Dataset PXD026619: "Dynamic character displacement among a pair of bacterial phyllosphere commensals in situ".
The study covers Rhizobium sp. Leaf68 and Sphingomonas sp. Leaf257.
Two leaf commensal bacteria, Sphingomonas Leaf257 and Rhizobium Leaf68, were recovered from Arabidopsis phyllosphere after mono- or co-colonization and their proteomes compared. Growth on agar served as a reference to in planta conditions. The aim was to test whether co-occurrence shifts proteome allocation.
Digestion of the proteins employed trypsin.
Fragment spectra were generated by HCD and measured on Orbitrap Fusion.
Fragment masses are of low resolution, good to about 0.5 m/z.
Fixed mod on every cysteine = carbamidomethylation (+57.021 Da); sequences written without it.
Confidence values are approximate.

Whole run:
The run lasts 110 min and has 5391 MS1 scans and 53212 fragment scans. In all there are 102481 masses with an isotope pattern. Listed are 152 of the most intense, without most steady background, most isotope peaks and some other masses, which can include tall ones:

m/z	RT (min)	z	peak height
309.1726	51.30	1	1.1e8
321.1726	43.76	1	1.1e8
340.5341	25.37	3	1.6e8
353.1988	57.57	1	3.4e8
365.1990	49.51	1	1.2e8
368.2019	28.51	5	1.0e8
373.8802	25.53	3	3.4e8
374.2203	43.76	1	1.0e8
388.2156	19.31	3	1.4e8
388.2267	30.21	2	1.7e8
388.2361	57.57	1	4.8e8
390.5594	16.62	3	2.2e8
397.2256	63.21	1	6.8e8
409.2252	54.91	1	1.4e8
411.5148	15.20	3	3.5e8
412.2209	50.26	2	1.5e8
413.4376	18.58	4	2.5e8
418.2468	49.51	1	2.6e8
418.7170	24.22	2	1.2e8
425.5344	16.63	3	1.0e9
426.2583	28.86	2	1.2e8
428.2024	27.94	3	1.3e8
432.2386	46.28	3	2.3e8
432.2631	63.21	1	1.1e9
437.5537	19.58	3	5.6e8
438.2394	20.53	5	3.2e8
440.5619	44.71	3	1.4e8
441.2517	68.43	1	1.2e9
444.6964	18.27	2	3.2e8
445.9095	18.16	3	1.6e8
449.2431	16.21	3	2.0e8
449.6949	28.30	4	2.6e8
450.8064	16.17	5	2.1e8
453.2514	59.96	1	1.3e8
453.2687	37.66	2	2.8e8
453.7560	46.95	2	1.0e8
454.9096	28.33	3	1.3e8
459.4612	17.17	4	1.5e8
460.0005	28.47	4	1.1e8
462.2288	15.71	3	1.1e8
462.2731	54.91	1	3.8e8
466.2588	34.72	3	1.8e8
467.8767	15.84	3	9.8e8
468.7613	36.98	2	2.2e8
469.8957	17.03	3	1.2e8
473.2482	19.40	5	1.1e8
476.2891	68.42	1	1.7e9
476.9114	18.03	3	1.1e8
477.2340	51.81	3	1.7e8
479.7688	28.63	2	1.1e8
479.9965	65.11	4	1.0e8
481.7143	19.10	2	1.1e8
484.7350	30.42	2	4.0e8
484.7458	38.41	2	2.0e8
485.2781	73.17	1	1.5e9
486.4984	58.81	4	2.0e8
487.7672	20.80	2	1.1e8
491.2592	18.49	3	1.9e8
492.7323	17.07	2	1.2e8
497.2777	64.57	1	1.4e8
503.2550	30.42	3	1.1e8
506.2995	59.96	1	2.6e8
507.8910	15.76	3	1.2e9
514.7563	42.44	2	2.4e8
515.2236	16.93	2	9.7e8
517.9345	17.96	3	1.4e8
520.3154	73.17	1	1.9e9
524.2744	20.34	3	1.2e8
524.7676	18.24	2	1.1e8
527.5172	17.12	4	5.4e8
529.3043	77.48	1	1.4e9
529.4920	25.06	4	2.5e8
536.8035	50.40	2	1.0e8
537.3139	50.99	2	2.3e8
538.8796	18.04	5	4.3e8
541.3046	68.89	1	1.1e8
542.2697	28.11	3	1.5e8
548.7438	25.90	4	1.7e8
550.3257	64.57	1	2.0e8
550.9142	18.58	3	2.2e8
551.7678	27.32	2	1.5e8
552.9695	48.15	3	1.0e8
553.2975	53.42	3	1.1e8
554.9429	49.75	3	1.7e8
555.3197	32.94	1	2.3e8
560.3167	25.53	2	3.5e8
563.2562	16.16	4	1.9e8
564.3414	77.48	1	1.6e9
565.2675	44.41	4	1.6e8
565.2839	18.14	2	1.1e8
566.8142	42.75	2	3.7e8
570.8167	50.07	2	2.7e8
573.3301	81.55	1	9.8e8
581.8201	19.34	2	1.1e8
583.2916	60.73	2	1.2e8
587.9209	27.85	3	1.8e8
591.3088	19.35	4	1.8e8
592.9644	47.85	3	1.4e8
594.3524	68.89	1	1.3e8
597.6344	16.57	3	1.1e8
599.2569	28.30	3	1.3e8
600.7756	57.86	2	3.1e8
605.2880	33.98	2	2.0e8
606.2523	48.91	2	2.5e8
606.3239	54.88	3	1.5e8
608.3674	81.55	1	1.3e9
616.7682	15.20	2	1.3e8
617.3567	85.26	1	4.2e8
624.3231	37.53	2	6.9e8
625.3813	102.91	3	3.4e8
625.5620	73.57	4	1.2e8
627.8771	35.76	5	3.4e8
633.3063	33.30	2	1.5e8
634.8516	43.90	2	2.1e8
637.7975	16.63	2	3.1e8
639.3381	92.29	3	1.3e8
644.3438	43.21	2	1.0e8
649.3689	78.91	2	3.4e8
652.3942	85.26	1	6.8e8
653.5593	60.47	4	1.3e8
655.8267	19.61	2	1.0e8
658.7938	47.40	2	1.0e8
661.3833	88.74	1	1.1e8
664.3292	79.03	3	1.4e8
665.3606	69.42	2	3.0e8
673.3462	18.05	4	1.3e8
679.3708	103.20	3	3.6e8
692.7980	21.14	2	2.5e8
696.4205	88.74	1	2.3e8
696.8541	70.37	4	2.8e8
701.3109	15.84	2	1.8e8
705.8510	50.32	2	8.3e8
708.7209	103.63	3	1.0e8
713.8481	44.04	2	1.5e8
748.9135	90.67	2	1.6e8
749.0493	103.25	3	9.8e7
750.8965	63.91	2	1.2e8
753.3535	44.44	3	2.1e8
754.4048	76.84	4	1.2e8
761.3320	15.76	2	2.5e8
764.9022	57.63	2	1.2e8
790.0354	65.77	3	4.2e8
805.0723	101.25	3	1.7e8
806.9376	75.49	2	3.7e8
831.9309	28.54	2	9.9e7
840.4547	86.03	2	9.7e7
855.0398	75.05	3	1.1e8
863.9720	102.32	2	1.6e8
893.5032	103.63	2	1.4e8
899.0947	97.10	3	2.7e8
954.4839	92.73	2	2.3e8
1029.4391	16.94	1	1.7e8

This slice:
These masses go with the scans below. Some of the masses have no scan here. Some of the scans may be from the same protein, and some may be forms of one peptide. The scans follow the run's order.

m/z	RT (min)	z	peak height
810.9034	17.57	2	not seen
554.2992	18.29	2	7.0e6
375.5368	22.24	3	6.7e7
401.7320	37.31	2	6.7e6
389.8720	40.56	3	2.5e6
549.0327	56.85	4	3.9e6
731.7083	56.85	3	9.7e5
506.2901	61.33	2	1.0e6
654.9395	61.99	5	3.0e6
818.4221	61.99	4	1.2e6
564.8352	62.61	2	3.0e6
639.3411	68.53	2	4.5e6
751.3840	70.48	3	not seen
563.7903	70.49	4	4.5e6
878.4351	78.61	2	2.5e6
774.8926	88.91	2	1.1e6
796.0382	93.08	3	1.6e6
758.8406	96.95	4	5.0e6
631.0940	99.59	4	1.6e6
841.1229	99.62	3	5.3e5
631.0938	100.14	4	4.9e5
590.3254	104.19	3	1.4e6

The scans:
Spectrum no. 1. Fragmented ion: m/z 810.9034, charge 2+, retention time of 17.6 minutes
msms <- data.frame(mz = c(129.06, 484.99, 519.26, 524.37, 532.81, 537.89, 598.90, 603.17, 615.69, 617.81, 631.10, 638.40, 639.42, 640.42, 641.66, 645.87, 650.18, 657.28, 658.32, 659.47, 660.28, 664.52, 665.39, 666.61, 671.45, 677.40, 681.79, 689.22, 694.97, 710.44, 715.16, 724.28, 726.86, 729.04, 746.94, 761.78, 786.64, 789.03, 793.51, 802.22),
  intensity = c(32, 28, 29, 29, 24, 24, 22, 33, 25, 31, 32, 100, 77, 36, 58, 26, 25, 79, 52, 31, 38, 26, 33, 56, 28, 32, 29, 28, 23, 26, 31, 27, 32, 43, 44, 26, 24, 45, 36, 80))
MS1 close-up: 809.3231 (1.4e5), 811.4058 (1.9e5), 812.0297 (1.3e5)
Putative peptide: SSQFGDDQDRPIKK (confidence 0.55); anything else (confidence 0.45)
Marked peaks:
ion	m/z
y1-H2O	129.06
y5	641.66
y12^2	724.28
parent-H2O^2	802.22

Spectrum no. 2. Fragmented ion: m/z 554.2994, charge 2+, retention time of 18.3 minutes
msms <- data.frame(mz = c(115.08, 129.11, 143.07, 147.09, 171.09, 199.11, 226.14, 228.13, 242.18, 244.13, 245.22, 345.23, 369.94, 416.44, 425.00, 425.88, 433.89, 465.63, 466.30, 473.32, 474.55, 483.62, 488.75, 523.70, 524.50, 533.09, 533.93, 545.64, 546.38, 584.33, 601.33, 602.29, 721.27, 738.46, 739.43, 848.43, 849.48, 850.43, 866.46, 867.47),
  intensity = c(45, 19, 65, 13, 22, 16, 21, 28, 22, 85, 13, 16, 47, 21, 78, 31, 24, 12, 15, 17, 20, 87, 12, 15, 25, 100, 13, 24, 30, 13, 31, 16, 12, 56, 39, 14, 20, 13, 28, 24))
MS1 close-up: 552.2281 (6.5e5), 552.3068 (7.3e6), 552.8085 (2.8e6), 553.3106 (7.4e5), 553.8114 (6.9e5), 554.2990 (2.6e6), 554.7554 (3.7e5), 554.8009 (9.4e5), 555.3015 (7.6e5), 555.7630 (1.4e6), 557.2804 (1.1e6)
Putative peptide: [Carbamyl]-VVQHQQTPK (confidence 0.90)
Marked peaks:
ion	m/z
a1	115.08
y1-H2O	129.11
b1	143.07
y1	147.09
y2-H2O	226.14
b2	242.18
y2	244.13
y3	345.23
y6^2	369.94
y7^2	433.89
y4	473.32
y8^2	483.62
parent-H2O^2	545.64
y5-NH3	584.33
y5	601.33
y5 M+1	602.29
y6	738.46
y7-H2O	848.43
y7	866.46

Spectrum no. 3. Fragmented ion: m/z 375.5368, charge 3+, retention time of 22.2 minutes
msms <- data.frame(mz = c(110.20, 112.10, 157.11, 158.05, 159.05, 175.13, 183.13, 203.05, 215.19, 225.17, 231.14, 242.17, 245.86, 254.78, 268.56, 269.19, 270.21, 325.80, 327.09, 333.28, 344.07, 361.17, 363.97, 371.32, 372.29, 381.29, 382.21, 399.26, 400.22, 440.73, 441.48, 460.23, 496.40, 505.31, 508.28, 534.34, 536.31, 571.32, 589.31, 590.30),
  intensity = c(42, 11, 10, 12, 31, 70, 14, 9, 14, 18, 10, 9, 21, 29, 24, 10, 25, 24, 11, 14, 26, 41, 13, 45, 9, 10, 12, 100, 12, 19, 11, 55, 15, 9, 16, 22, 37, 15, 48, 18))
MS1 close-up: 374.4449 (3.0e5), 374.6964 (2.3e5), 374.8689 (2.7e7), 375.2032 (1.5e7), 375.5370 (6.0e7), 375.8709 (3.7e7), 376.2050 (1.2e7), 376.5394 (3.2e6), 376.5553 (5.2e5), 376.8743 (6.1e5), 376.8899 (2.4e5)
Putative peptide: RLEHEVWR (confidence 0.99)
Marked peaks:
ion	m/z
Imm-H	110.20
y1-H2O	157.11
y1-NH3	158.05
Imm-W	159.05
y1	175.13
a2	242.17
b4^2	268.56
b2	270.21
b5^2	333.28
y2	361.17
y5^2	363.97
a3	371.32
b3-NH3	382.21
b3	399.26
b3 M+1	400.22
y3	460.23
b4	536.31
y4	589.31
y4 M+1	590.30

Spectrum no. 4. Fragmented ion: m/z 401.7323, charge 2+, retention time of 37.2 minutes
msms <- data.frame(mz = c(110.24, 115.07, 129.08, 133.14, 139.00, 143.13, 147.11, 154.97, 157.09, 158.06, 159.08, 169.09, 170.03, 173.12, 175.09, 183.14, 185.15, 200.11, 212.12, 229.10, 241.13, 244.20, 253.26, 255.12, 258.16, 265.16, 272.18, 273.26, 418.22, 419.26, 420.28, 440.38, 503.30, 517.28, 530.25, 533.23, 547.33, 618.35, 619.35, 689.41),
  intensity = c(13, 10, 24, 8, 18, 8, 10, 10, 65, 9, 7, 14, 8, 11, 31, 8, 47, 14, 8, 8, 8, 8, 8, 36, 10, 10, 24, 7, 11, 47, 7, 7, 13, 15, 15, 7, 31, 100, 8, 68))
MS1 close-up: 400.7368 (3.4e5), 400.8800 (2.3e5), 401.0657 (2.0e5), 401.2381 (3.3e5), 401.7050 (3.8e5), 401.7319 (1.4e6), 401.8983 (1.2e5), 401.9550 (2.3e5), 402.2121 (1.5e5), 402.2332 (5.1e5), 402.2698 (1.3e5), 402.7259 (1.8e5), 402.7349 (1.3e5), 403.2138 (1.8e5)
Putative peptide: LAAQFPR (confidence 0.98)
Marked peaks:
ion	m/z
a2 or y1-H2O	157.09
y1	175.09
b2	185.15
y2-NH3	255.12
y2	272.18
y3	419.26
y3 M+1	420.28
a5	503.30
y4-NH3	530.25
y4	547.33
y5	618.35
y5 M+1	619.35
y6	689.41

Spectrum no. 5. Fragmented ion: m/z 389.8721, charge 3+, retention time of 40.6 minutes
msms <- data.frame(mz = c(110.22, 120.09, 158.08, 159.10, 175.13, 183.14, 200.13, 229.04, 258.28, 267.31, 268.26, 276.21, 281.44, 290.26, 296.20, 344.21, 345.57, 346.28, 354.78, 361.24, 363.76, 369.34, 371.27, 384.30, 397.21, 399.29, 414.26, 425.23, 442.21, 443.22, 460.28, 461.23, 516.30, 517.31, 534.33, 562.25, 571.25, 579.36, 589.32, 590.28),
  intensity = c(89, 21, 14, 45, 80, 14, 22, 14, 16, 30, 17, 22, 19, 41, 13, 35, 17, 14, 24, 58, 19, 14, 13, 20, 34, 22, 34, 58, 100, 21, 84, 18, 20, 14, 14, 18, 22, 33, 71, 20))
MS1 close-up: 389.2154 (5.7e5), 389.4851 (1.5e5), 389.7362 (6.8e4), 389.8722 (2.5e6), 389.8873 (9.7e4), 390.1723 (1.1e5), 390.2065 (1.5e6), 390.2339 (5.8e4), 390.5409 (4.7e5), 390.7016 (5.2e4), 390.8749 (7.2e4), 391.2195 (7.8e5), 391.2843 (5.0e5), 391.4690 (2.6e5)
Compared with scan 3, this peptide measures about 43.01 Da heavier. The peaks in common include that scan's y1, y2, y3, y4 and y5^2. Shifted by that mass, divided by the ion's charge: scan 3's b3 to 442.21, b4 to 579.36, b4^2 to 290.26.
Putative peptide: [Carbamyl]-RLEHEVWR (confidence 0.90)
Marked peaks:
ion	m/z
Imm-H	110.22
y1-NH3	158.08
Imm-W	159.10
y1	175.13
b1	200.13
b4^2	290.26
b2-NH3	296.20
b5^2 or y5-H2O^2	354.78
y2	361.24
y5^2	363.76
a3	414.26
b3-NH3	425.23
b3	442.21
y3	460.28
y3 M+1	461.23
b4	579.36
y4	589.32
y4 M+1	590.28

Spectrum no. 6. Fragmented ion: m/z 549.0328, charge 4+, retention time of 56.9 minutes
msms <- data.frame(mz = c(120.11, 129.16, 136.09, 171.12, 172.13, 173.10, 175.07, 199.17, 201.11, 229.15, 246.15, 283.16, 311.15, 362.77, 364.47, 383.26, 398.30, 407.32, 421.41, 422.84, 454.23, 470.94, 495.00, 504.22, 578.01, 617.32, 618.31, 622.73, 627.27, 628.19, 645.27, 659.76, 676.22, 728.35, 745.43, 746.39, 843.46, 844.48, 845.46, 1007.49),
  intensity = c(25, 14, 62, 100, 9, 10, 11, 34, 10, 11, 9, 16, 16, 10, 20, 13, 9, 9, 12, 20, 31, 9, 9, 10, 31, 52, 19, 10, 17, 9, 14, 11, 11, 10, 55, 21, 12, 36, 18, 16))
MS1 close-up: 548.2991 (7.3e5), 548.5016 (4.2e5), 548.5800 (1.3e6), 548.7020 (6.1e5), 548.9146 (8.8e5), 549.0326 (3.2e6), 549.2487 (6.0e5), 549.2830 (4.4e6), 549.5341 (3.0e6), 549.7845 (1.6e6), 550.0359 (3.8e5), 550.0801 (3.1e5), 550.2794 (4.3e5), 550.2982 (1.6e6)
Putative peptide: VVEASKDNPVFYVQYAHAR (confidence 0.99)
Marked peaks:
ion	m/z
Imm-F	120.11
Imm-Y	136.09
a2	171.12
y1	175.07
b2	199.17
y2-NH3	229.15
y2	246.15
y3	383.26
y4	454.23
b9^2	470.94
y8^2	504.22
y9^2	578.01
y5	617.32
y5 M+1	618.31
y16^3	622.73
y10^2	627.27
y11^2	676.22
y6-NH3	728.35
y6	745.43
y6 M+1	746.39
b8	843.46
y7	844.48
y7 M+1	845.46
y8	1007.49

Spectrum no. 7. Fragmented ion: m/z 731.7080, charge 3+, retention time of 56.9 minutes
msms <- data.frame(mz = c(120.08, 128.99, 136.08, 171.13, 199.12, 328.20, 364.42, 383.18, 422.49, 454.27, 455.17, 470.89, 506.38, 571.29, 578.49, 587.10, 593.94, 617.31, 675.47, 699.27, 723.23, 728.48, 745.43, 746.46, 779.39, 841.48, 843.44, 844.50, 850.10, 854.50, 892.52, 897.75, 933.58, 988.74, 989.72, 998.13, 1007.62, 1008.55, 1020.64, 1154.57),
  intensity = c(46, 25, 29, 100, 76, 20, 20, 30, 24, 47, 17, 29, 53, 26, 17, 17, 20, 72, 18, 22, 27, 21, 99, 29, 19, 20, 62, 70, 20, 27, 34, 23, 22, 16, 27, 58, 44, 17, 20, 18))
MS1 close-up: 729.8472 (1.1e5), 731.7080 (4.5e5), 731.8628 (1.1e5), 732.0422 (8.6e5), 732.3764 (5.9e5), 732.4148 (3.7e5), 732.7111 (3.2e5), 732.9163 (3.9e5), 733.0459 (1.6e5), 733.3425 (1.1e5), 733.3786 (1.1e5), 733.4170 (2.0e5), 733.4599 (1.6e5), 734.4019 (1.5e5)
The same neutral mass as scan 6, in a different charge state and at about the same time. The peaks in common include scan 6's b8, b9^2, y3, y4, y5, y6, y7 and y8.
Putative peptide: VVEASKDNPVFYVQYAHAR (confidence 0.99)
Marked peaks:
ion	m/z
Imm-F	120.08
Imm-Y	136.08
a2	171.13
b2	199.12
b3	328.20
y3	383.18
b8^2	422.49
y4	454.27
y4 M+1	455.17
b9^2	470.89
b11^2	593.94
y5	617.31
b12^2	675.47
y6	745.43
y6 M+1	746.46
b8	843.44
y7	844.50
y14^2	854.50
y16^2	933.58
y17^2	998.13
y8	1007.62
y8 M+1	1008.55
y9	1154.57

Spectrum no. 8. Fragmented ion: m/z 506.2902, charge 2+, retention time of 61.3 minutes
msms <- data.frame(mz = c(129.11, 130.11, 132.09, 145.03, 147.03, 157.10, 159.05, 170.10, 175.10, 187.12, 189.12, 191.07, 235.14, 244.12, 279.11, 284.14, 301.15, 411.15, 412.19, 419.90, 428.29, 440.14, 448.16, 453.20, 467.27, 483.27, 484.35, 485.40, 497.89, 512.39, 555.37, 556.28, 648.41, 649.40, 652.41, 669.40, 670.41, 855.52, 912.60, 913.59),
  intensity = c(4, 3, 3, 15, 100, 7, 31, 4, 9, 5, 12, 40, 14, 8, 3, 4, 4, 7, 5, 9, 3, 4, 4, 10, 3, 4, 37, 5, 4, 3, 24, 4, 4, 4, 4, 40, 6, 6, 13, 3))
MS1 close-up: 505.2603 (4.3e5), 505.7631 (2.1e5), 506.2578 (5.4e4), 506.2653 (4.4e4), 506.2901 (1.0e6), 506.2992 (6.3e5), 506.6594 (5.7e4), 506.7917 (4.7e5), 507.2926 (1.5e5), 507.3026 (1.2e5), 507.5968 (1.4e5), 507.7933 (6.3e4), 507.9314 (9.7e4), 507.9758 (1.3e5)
Putative peptide: VGWNAPLVR (confidence 0.99)
Marked peaks:
ion	m/z
a2	129.11
Imm-W	159.05
y1	175.10
y7^2	428.29
b4-NH3	440.14
y4-NH3	467.27
y4	484.35
y4 M+1	485.40
y5	555.37
y5 M+1	556.28
y6-NH3	652.41
y6	669.40
y6 M+1	670.41
y7	855.52
y8	912.60
y8 M+1	913.59

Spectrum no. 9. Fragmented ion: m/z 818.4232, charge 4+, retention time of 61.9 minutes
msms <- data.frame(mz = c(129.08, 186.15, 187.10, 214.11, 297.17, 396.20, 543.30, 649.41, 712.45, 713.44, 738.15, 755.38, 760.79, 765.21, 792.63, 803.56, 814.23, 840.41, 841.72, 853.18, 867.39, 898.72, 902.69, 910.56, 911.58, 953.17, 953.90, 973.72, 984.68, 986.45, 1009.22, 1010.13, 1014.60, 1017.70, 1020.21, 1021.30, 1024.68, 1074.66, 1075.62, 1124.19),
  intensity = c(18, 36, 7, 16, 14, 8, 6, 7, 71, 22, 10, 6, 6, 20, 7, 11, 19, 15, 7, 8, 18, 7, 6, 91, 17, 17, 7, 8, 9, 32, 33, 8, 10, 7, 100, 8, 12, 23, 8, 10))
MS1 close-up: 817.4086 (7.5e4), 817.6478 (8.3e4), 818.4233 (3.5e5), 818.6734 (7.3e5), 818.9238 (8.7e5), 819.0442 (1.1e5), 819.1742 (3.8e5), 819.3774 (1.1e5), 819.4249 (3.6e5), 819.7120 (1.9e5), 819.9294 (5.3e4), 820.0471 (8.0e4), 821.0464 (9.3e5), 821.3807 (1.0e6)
Putative peptide: NVTVEPPRDASHGDLATNAAMVLAKPAGTNPR (confidence 0.90)
Marked peaks:
ion	m/z
a2	186.15
b2	214.11
b3-H2O	297.17
b4-H2O	396.20
b5	543.30
b19^3	649.41
y7	712.45
y7 M+1	713.44
parent-H2O^4	814.23
y8	840.41
y18^2	898.72
y27^3	910.56
y9	911.58
y28^3	953.17
b19^2	973.72
y20^2	984.68
y29^3	986.45
b20^2	1009.22
y30^3	1020.21
y10	1024.68
b21^2	1074.66
b22^2	1124.19

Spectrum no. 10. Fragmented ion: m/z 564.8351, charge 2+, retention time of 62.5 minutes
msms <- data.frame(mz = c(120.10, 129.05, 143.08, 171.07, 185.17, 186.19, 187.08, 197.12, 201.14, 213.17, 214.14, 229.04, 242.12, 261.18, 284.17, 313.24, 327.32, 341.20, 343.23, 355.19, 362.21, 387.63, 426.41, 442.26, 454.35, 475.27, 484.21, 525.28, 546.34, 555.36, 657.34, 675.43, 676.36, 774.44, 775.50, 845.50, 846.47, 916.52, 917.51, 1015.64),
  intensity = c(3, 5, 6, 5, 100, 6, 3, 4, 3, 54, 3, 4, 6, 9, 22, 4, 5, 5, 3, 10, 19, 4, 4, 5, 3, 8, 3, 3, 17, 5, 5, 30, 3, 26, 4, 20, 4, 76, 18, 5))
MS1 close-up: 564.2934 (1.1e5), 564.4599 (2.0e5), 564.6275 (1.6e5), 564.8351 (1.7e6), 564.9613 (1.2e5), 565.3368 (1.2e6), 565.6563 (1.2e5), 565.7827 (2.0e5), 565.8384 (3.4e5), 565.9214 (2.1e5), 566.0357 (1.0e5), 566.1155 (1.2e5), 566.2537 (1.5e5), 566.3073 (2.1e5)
Putative peptide: IVAAVEALTGGK (confidence 0.99)
Marked peaks:
ion	m/z
y1-H2O	129.05
a2	185.17
b2	213.17
y3	261.18
b3	284.17
a4	327.32
b4	355.19
y4	362.21
a5	426.41
b5	454.35
y5	475.27
y6	546.34
a6	555.36
y7-H2O	657.34
y7	675.43
y7 M+1	676.36
y8	774.44
y8 M+1	775.50
y9	845.50
y9 M+1	846.47
y10	916.52
y10 M+1	917.51
y11	1015.64

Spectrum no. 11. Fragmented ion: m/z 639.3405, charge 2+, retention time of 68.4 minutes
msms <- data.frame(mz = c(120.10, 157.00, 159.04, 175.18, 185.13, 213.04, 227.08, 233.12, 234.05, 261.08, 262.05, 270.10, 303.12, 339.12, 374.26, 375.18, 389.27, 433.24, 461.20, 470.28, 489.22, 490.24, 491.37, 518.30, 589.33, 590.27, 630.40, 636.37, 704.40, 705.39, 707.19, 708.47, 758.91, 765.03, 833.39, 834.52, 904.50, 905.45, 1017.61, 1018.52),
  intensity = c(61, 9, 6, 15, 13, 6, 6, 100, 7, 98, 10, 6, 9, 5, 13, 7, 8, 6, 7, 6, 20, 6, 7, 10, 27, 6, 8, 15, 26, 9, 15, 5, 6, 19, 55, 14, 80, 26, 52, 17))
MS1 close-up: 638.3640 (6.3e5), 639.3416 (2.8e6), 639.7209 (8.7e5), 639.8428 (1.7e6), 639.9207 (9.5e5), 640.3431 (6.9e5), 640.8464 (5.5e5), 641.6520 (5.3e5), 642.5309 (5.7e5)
Putative peptide: FLIAEDAELTR (confidence 0.99)
Marked peaks:
ion	m/z
y1	175.18
a2	233.12
b2	261.08
b3	374.26
y3	389.27
y4	518.30
y5	589.33
y5 M+1	590.27
parent-H2O^2	630.40
y6	704.40
y6 M+1	705.39
y7	833.39
y7 M+1	834.52
y8	904.50
y8 M+1	905.45
y9	1017.61
y9 M+1	1018.52

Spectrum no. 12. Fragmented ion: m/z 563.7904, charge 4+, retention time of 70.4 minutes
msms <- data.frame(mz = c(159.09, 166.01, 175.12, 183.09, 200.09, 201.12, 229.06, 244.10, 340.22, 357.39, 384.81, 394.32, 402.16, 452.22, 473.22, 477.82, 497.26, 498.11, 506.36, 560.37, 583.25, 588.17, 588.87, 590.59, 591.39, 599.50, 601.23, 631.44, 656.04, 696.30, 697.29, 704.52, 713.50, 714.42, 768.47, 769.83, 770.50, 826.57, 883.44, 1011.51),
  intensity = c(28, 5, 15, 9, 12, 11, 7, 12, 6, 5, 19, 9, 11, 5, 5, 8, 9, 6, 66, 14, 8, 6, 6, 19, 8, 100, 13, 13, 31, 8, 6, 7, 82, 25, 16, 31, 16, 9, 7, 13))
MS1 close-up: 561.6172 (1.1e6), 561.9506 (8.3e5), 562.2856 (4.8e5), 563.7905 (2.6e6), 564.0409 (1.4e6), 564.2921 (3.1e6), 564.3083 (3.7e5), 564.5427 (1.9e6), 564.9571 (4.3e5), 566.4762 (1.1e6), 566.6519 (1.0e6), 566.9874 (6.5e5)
Putative peptide: AQSADQLIDIWGADHAGTVKR (confidence 0.99)
Marked peaks:
ion	m/z
Imm-W	159.09
y1	175.12
b2-NH3	183.09
b2	200.09
b4-H2O	340.22
y7^2	384.81
y3	402.16
b5	473.22
y9^2	477.82
y10-H2O^2	497.26
y10^2	506.36
y5	560.37
b6-H2O	583.25
y11^2	599.50
b6	601.23
y6	631.44
y12^2	656.04
b7-H2O	696.30
y13-H2O^2	704.52
y13^2	713.50
y7	768.47
y14^2	769.83
y15^2	826.57
y8	883.44
y10	1011.51

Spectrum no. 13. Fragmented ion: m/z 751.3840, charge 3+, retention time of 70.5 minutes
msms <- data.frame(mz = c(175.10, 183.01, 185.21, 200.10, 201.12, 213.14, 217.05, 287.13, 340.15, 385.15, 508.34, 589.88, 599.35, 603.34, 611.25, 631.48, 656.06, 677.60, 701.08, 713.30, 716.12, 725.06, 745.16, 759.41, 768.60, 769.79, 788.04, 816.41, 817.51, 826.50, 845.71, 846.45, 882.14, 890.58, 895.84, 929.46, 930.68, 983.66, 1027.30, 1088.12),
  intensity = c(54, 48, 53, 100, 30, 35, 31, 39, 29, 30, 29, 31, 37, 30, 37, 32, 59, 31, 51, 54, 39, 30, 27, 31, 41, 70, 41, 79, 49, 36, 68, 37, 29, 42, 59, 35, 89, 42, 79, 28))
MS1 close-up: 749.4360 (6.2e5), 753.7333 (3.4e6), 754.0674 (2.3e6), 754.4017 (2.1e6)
The same neutral mass as scan 12, in a different charge state and at about the same time. The peaks in common include that scan's y1, y6, y7, y11^2, y12^2, y13^2, y14^2 and y15^2.
Putative peptide: AQSADQLIDIWGADHAGTVKR (confidence 0.99)
Marked peaks:
ion	m/z
y1	175.10
b2	200.10
b3	287.13
b4-H2O	340.15
y3-NH3 or y7^2	385.15
y11^2	599.35
y6	631.48
y12^2	656.06
y13^2	713.30
y7	768.60
y14^2	769.79
y15^2	826.50
y16^2	890.58
y18^2	983.66
y19^2	1027.30

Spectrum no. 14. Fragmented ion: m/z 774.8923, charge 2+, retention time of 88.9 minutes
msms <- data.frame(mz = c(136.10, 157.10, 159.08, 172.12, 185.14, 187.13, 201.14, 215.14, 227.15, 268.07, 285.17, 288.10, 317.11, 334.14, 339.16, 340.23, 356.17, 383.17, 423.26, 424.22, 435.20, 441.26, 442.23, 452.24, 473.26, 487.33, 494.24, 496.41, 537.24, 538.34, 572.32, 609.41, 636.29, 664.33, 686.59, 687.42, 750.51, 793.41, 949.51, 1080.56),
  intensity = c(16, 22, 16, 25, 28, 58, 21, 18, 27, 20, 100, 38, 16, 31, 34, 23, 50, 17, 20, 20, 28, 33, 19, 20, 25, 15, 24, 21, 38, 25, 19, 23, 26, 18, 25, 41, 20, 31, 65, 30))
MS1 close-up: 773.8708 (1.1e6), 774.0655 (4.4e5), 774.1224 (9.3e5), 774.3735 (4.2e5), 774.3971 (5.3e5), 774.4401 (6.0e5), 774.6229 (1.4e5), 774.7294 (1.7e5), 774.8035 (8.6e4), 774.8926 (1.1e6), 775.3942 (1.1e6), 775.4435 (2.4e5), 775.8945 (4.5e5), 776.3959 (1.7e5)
Putative peptide: NGLALMGVEAVSEMK (confidence 0.99)
Marked peaks:
ion	m/z
b2	172.12
b3-NH3	268.07
b3	285.17
b4-NH3	339.16
b4	356.17
b5-NH3	452.24
y4	494.24
a6	572.32
y6	664.33
y7	793.41
y9	949.51
y10	1080.56

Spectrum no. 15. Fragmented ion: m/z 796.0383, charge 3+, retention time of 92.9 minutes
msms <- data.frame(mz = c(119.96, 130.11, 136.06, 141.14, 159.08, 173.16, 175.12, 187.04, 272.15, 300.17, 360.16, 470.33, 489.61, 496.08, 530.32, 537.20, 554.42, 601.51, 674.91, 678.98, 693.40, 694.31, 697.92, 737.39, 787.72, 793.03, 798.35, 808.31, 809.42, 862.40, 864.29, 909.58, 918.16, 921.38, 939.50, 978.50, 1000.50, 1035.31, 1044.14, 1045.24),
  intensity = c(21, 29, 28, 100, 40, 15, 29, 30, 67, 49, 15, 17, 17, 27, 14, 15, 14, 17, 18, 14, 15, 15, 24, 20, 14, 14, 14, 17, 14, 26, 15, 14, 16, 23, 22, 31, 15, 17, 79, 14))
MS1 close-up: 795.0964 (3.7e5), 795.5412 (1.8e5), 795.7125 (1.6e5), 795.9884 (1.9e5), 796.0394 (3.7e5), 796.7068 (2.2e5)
Putative peptide: LWSFEESLWTQ[Deamidated]GPDNYREK (confidence 0.85); anything else (confidence 0.15)
Marked peaks:
ion	m/z
Imm-F	119.96
y1-NH3	130.11
Imm-Y	136.06
Imm-W	159.08
a2	272.15
b2	300.17
y9^2	554.42
y11^2	697.92
y13^2	798.35
y14^2	862.40
y15-H2O^2	918.16
y7	921.38
y8	978.50
y16^2	1000.50
y17^2	1044.14

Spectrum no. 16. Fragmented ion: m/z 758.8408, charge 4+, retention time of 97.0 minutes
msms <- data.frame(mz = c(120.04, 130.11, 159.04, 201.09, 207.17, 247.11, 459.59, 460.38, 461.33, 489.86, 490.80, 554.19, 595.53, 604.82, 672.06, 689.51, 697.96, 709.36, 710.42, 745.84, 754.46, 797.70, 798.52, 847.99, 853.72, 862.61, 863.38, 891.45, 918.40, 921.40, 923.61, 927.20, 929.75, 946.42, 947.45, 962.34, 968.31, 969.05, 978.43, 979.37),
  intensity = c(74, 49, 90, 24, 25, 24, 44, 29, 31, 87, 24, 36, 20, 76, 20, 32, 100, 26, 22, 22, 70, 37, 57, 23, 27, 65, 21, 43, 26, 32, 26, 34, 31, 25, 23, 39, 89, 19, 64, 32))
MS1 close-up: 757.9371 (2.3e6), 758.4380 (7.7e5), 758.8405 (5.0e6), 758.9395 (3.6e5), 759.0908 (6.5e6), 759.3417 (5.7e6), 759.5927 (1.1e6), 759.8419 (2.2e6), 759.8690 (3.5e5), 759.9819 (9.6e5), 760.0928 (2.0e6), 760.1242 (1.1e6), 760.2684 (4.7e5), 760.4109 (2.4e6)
Against scan 15, this peptide measures about 646.24 Da heavier. Recurring here: that scan's y7, y8, y11^2 and y14^2. Shifted by that mass: scan 15's b2 to 946.42 (b7 here).
Putative peptide: MDDERLWSFEESLWTQ[Deamidated]GPDNYREK (confidence 0.85); MDDERLWSFEESLWTQGPDN[Deamidated]YREK (confidence 0.10)
The fragments leave the site open.
Marked peaks, assuming the first:
ion	m/z
Imm-F	120.04
Imm-W	159.04
b2	247.11
y7^2	461.33
y8^2	489.86
y4	595.53
y10^2	604.82
y11^2	697.96
y5	709.36
y12-NH3^2 or y12-H2O^2	745.84
y13^2	797.70
y14^2	862.61
y21^3	891.45
y7	921.40
y15^2	927.20
y22^3	929.75
b7	946.42
y8	978.43
y8 M+1	979.37

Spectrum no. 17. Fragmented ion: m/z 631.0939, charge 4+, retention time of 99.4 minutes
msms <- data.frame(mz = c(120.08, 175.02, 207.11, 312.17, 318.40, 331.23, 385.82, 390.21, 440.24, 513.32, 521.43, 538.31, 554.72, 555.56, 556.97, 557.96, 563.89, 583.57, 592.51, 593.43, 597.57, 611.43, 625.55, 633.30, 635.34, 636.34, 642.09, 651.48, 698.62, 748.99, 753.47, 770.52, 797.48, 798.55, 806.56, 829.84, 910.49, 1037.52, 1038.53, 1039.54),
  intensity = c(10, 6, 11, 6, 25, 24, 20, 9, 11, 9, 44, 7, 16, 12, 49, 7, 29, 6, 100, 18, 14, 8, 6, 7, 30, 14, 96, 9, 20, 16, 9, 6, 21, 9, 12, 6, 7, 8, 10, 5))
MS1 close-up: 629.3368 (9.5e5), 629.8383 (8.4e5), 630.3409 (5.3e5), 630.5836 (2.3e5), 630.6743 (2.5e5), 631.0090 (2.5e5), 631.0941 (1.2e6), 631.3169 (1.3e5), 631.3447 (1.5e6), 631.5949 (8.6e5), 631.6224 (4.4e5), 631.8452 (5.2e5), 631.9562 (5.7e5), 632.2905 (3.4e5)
Putative peptide: FAAHIDAALDTLVAAGTLPGGLDRR (confidence 0.99)
Marked peaks:
ion	m/z
Imm-F	120.08
y1	175.02
y2	331.23
y7^2	385.82
b10^2	513.32
y10^2	521.43
y16^3	538.31
y11^2	556.97
b11^2	563.89
y12-H2O^2	583.57
y12^2	592.51
b12-H2O^2	611.43
y13^2	642.09
y14^2	698.62
y15^2	748.99
y7-NH3	753.47
y7	770.52
b8	797.48
b8 M+1	798.55
y16^2	806.56
b9	910.49
b22^2	1038.53

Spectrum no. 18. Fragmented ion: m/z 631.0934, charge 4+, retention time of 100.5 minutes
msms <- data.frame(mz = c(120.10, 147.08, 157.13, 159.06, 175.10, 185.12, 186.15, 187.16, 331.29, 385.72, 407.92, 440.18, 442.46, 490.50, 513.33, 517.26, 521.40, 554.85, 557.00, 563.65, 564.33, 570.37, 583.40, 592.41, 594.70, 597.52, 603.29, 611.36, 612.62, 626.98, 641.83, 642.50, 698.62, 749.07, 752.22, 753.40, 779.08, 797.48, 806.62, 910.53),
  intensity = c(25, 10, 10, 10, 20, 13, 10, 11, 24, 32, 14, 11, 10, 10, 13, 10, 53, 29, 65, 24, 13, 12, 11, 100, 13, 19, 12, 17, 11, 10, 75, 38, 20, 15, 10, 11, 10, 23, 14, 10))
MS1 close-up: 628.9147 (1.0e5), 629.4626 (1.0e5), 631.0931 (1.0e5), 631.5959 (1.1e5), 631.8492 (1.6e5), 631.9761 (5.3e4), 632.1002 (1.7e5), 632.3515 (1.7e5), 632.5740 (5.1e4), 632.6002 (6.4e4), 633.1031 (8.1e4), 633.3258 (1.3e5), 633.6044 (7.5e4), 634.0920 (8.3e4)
The same precursor as scan 17. The peaks in common include scan 17's y7^2, y10^2, y11^2, y12^2, y13^2, y14^2, y15^2 and y16^2.
Putative peptide: FAAHIDAALDTLVAAGTLPGGLDRR (confidence 0.99)
Marked peaks:
ion	m/z
Imm-F	120.10
y1-H2O	157.13
y1	175.10
y2	331.29
y7^2	385.72
y8^2	442.46
b10^2	513.33
y10^2	521.40
y11^2	557.00
y12^2	592.41
b12-H2O^2	611.36
parent-H2O^4	626.98
y13^2	641.83
y14^2	698.62
y15^2	749.07
y7-NH3	753.40
b8	797.48
y16^2	806.62
b9	910.53

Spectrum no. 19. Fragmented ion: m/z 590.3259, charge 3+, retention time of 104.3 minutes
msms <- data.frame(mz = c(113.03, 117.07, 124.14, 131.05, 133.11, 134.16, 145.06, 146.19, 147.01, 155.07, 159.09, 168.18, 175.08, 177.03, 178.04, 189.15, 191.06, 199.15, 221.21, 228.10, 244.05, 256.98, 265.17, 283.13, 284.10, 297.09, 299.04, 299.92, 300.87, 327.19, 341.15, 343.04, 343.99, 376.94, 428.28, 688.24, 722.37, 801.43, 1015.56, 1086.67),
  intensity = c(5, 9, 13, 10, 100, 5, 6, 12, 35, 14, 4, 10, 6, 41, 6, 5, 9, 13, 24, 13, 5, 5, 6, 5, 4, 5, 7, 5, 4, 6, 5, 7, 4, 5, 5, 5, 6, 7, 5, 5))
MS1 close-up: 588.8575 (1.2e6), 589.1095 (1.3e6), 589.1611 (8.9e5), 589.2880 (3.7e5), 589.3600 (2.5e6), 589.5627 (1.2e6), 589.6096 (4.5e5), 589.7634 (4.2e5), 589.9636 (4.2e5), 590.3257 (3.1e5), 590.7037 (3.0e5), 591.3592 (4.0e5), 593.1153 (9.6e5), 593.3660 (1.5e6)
Putative peptide: GAVVGDALATLLEFAGHK (confidence 0.99)
Marked peaks:
ion	m/z
y1	147.01
b3	228.10
b4	327.19
y3	341.15
b10^2	428.28
y6	688.24
y14^2	722.37
y7	801.43
y9	1015.56
y10	1086.67

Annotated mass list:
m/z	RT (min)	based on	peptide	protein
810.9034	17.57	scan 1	SSQFGDDQDRPIKK (uncertain)	argS, if the peptide is right
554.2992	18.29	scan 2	[Carbamyl]-VVQHQQTPK	DUF4440 domain-containing protein (A0ABU5LSK2)
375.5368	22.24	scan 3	RLEHEVWR	DUF4440 domain-containing protein (A0ABU5LSK2)
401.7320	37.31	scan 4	LAAQFPR	argS
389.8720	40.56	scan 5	[Carbamyl]-RLEHEVWR	DUF4440 domain-containing protein (A0ABU5LSK2)
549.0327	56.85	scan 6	VVEASKDNPVFYVQYAHAR	argS
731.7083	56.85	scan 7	VVEASKDNPVFYVQYAHAR	argS
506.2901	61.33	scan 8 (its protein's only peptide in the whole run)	VGWNAPLVR	greB (rests on one peptide)
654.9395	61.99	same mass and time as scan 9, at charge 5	NVTVEPPRDASHGDLATNAAMVLAKPAGTNPR	argS
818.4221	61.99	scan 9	NVTVEPPRDASHGDLATNAAMVLAKPAGTNPR	argS
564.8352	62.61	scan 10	IVAAVEALTGGK	argS
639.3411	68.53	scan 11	FLIAEDAELTR	argS
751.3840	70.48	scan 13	AQSADQLIDIWGADHAGTVKR	a variant or close relative of argS
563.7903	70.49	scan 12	AQSADQLIDIWGADHAGTVKR	a variant or close relative of argS
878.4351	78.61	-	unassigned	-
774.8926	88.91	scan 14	NGLALMGVEAVSEMK	argS
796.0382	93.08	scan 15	LWSFEESLWTQ[Deamidated]GPDNYREK	DUF4440 domain-containing protein (A0ABU5LSK2)
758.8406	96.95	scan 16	MDDERLWSFEESLWTQ[Deamidated]GPDNYREK (site uncertain)	DUF4440 domain-containing protein (A0ABU5LSK2)
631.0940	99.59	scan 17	FAAHIDAALDTLVAAGTLPGGLDRR	argS
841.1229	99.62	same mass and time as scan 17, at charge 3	FAAHIDAALDTLVAAGTLPGGLDRR	argS
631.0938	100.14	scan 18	FAAHIDAALDTLVAAGTLPGGLDRR	argS
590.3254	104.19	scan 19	GAVVGDALATLLEFAGHK	argS

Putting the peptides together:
- Scans 2, 3, 5, 15 and 16: 4 peptides of DUF4440 domain-containing protein (N4G62_12725, A0ABU5LSK2, Sphingomonas sanguinis). These scans cover residues 1-24 and 98-114 of its 122 residues.
- Scans 4, 6, 7, 9, 10, 11, 12, 13, 14, 17, 18 and 19: 9 peptides of Arginine--tRNA ligase (argS, A0ABU5LRX9, Sphingomonas sanguinis) or of its close relatives. Scan 1 may belong here too.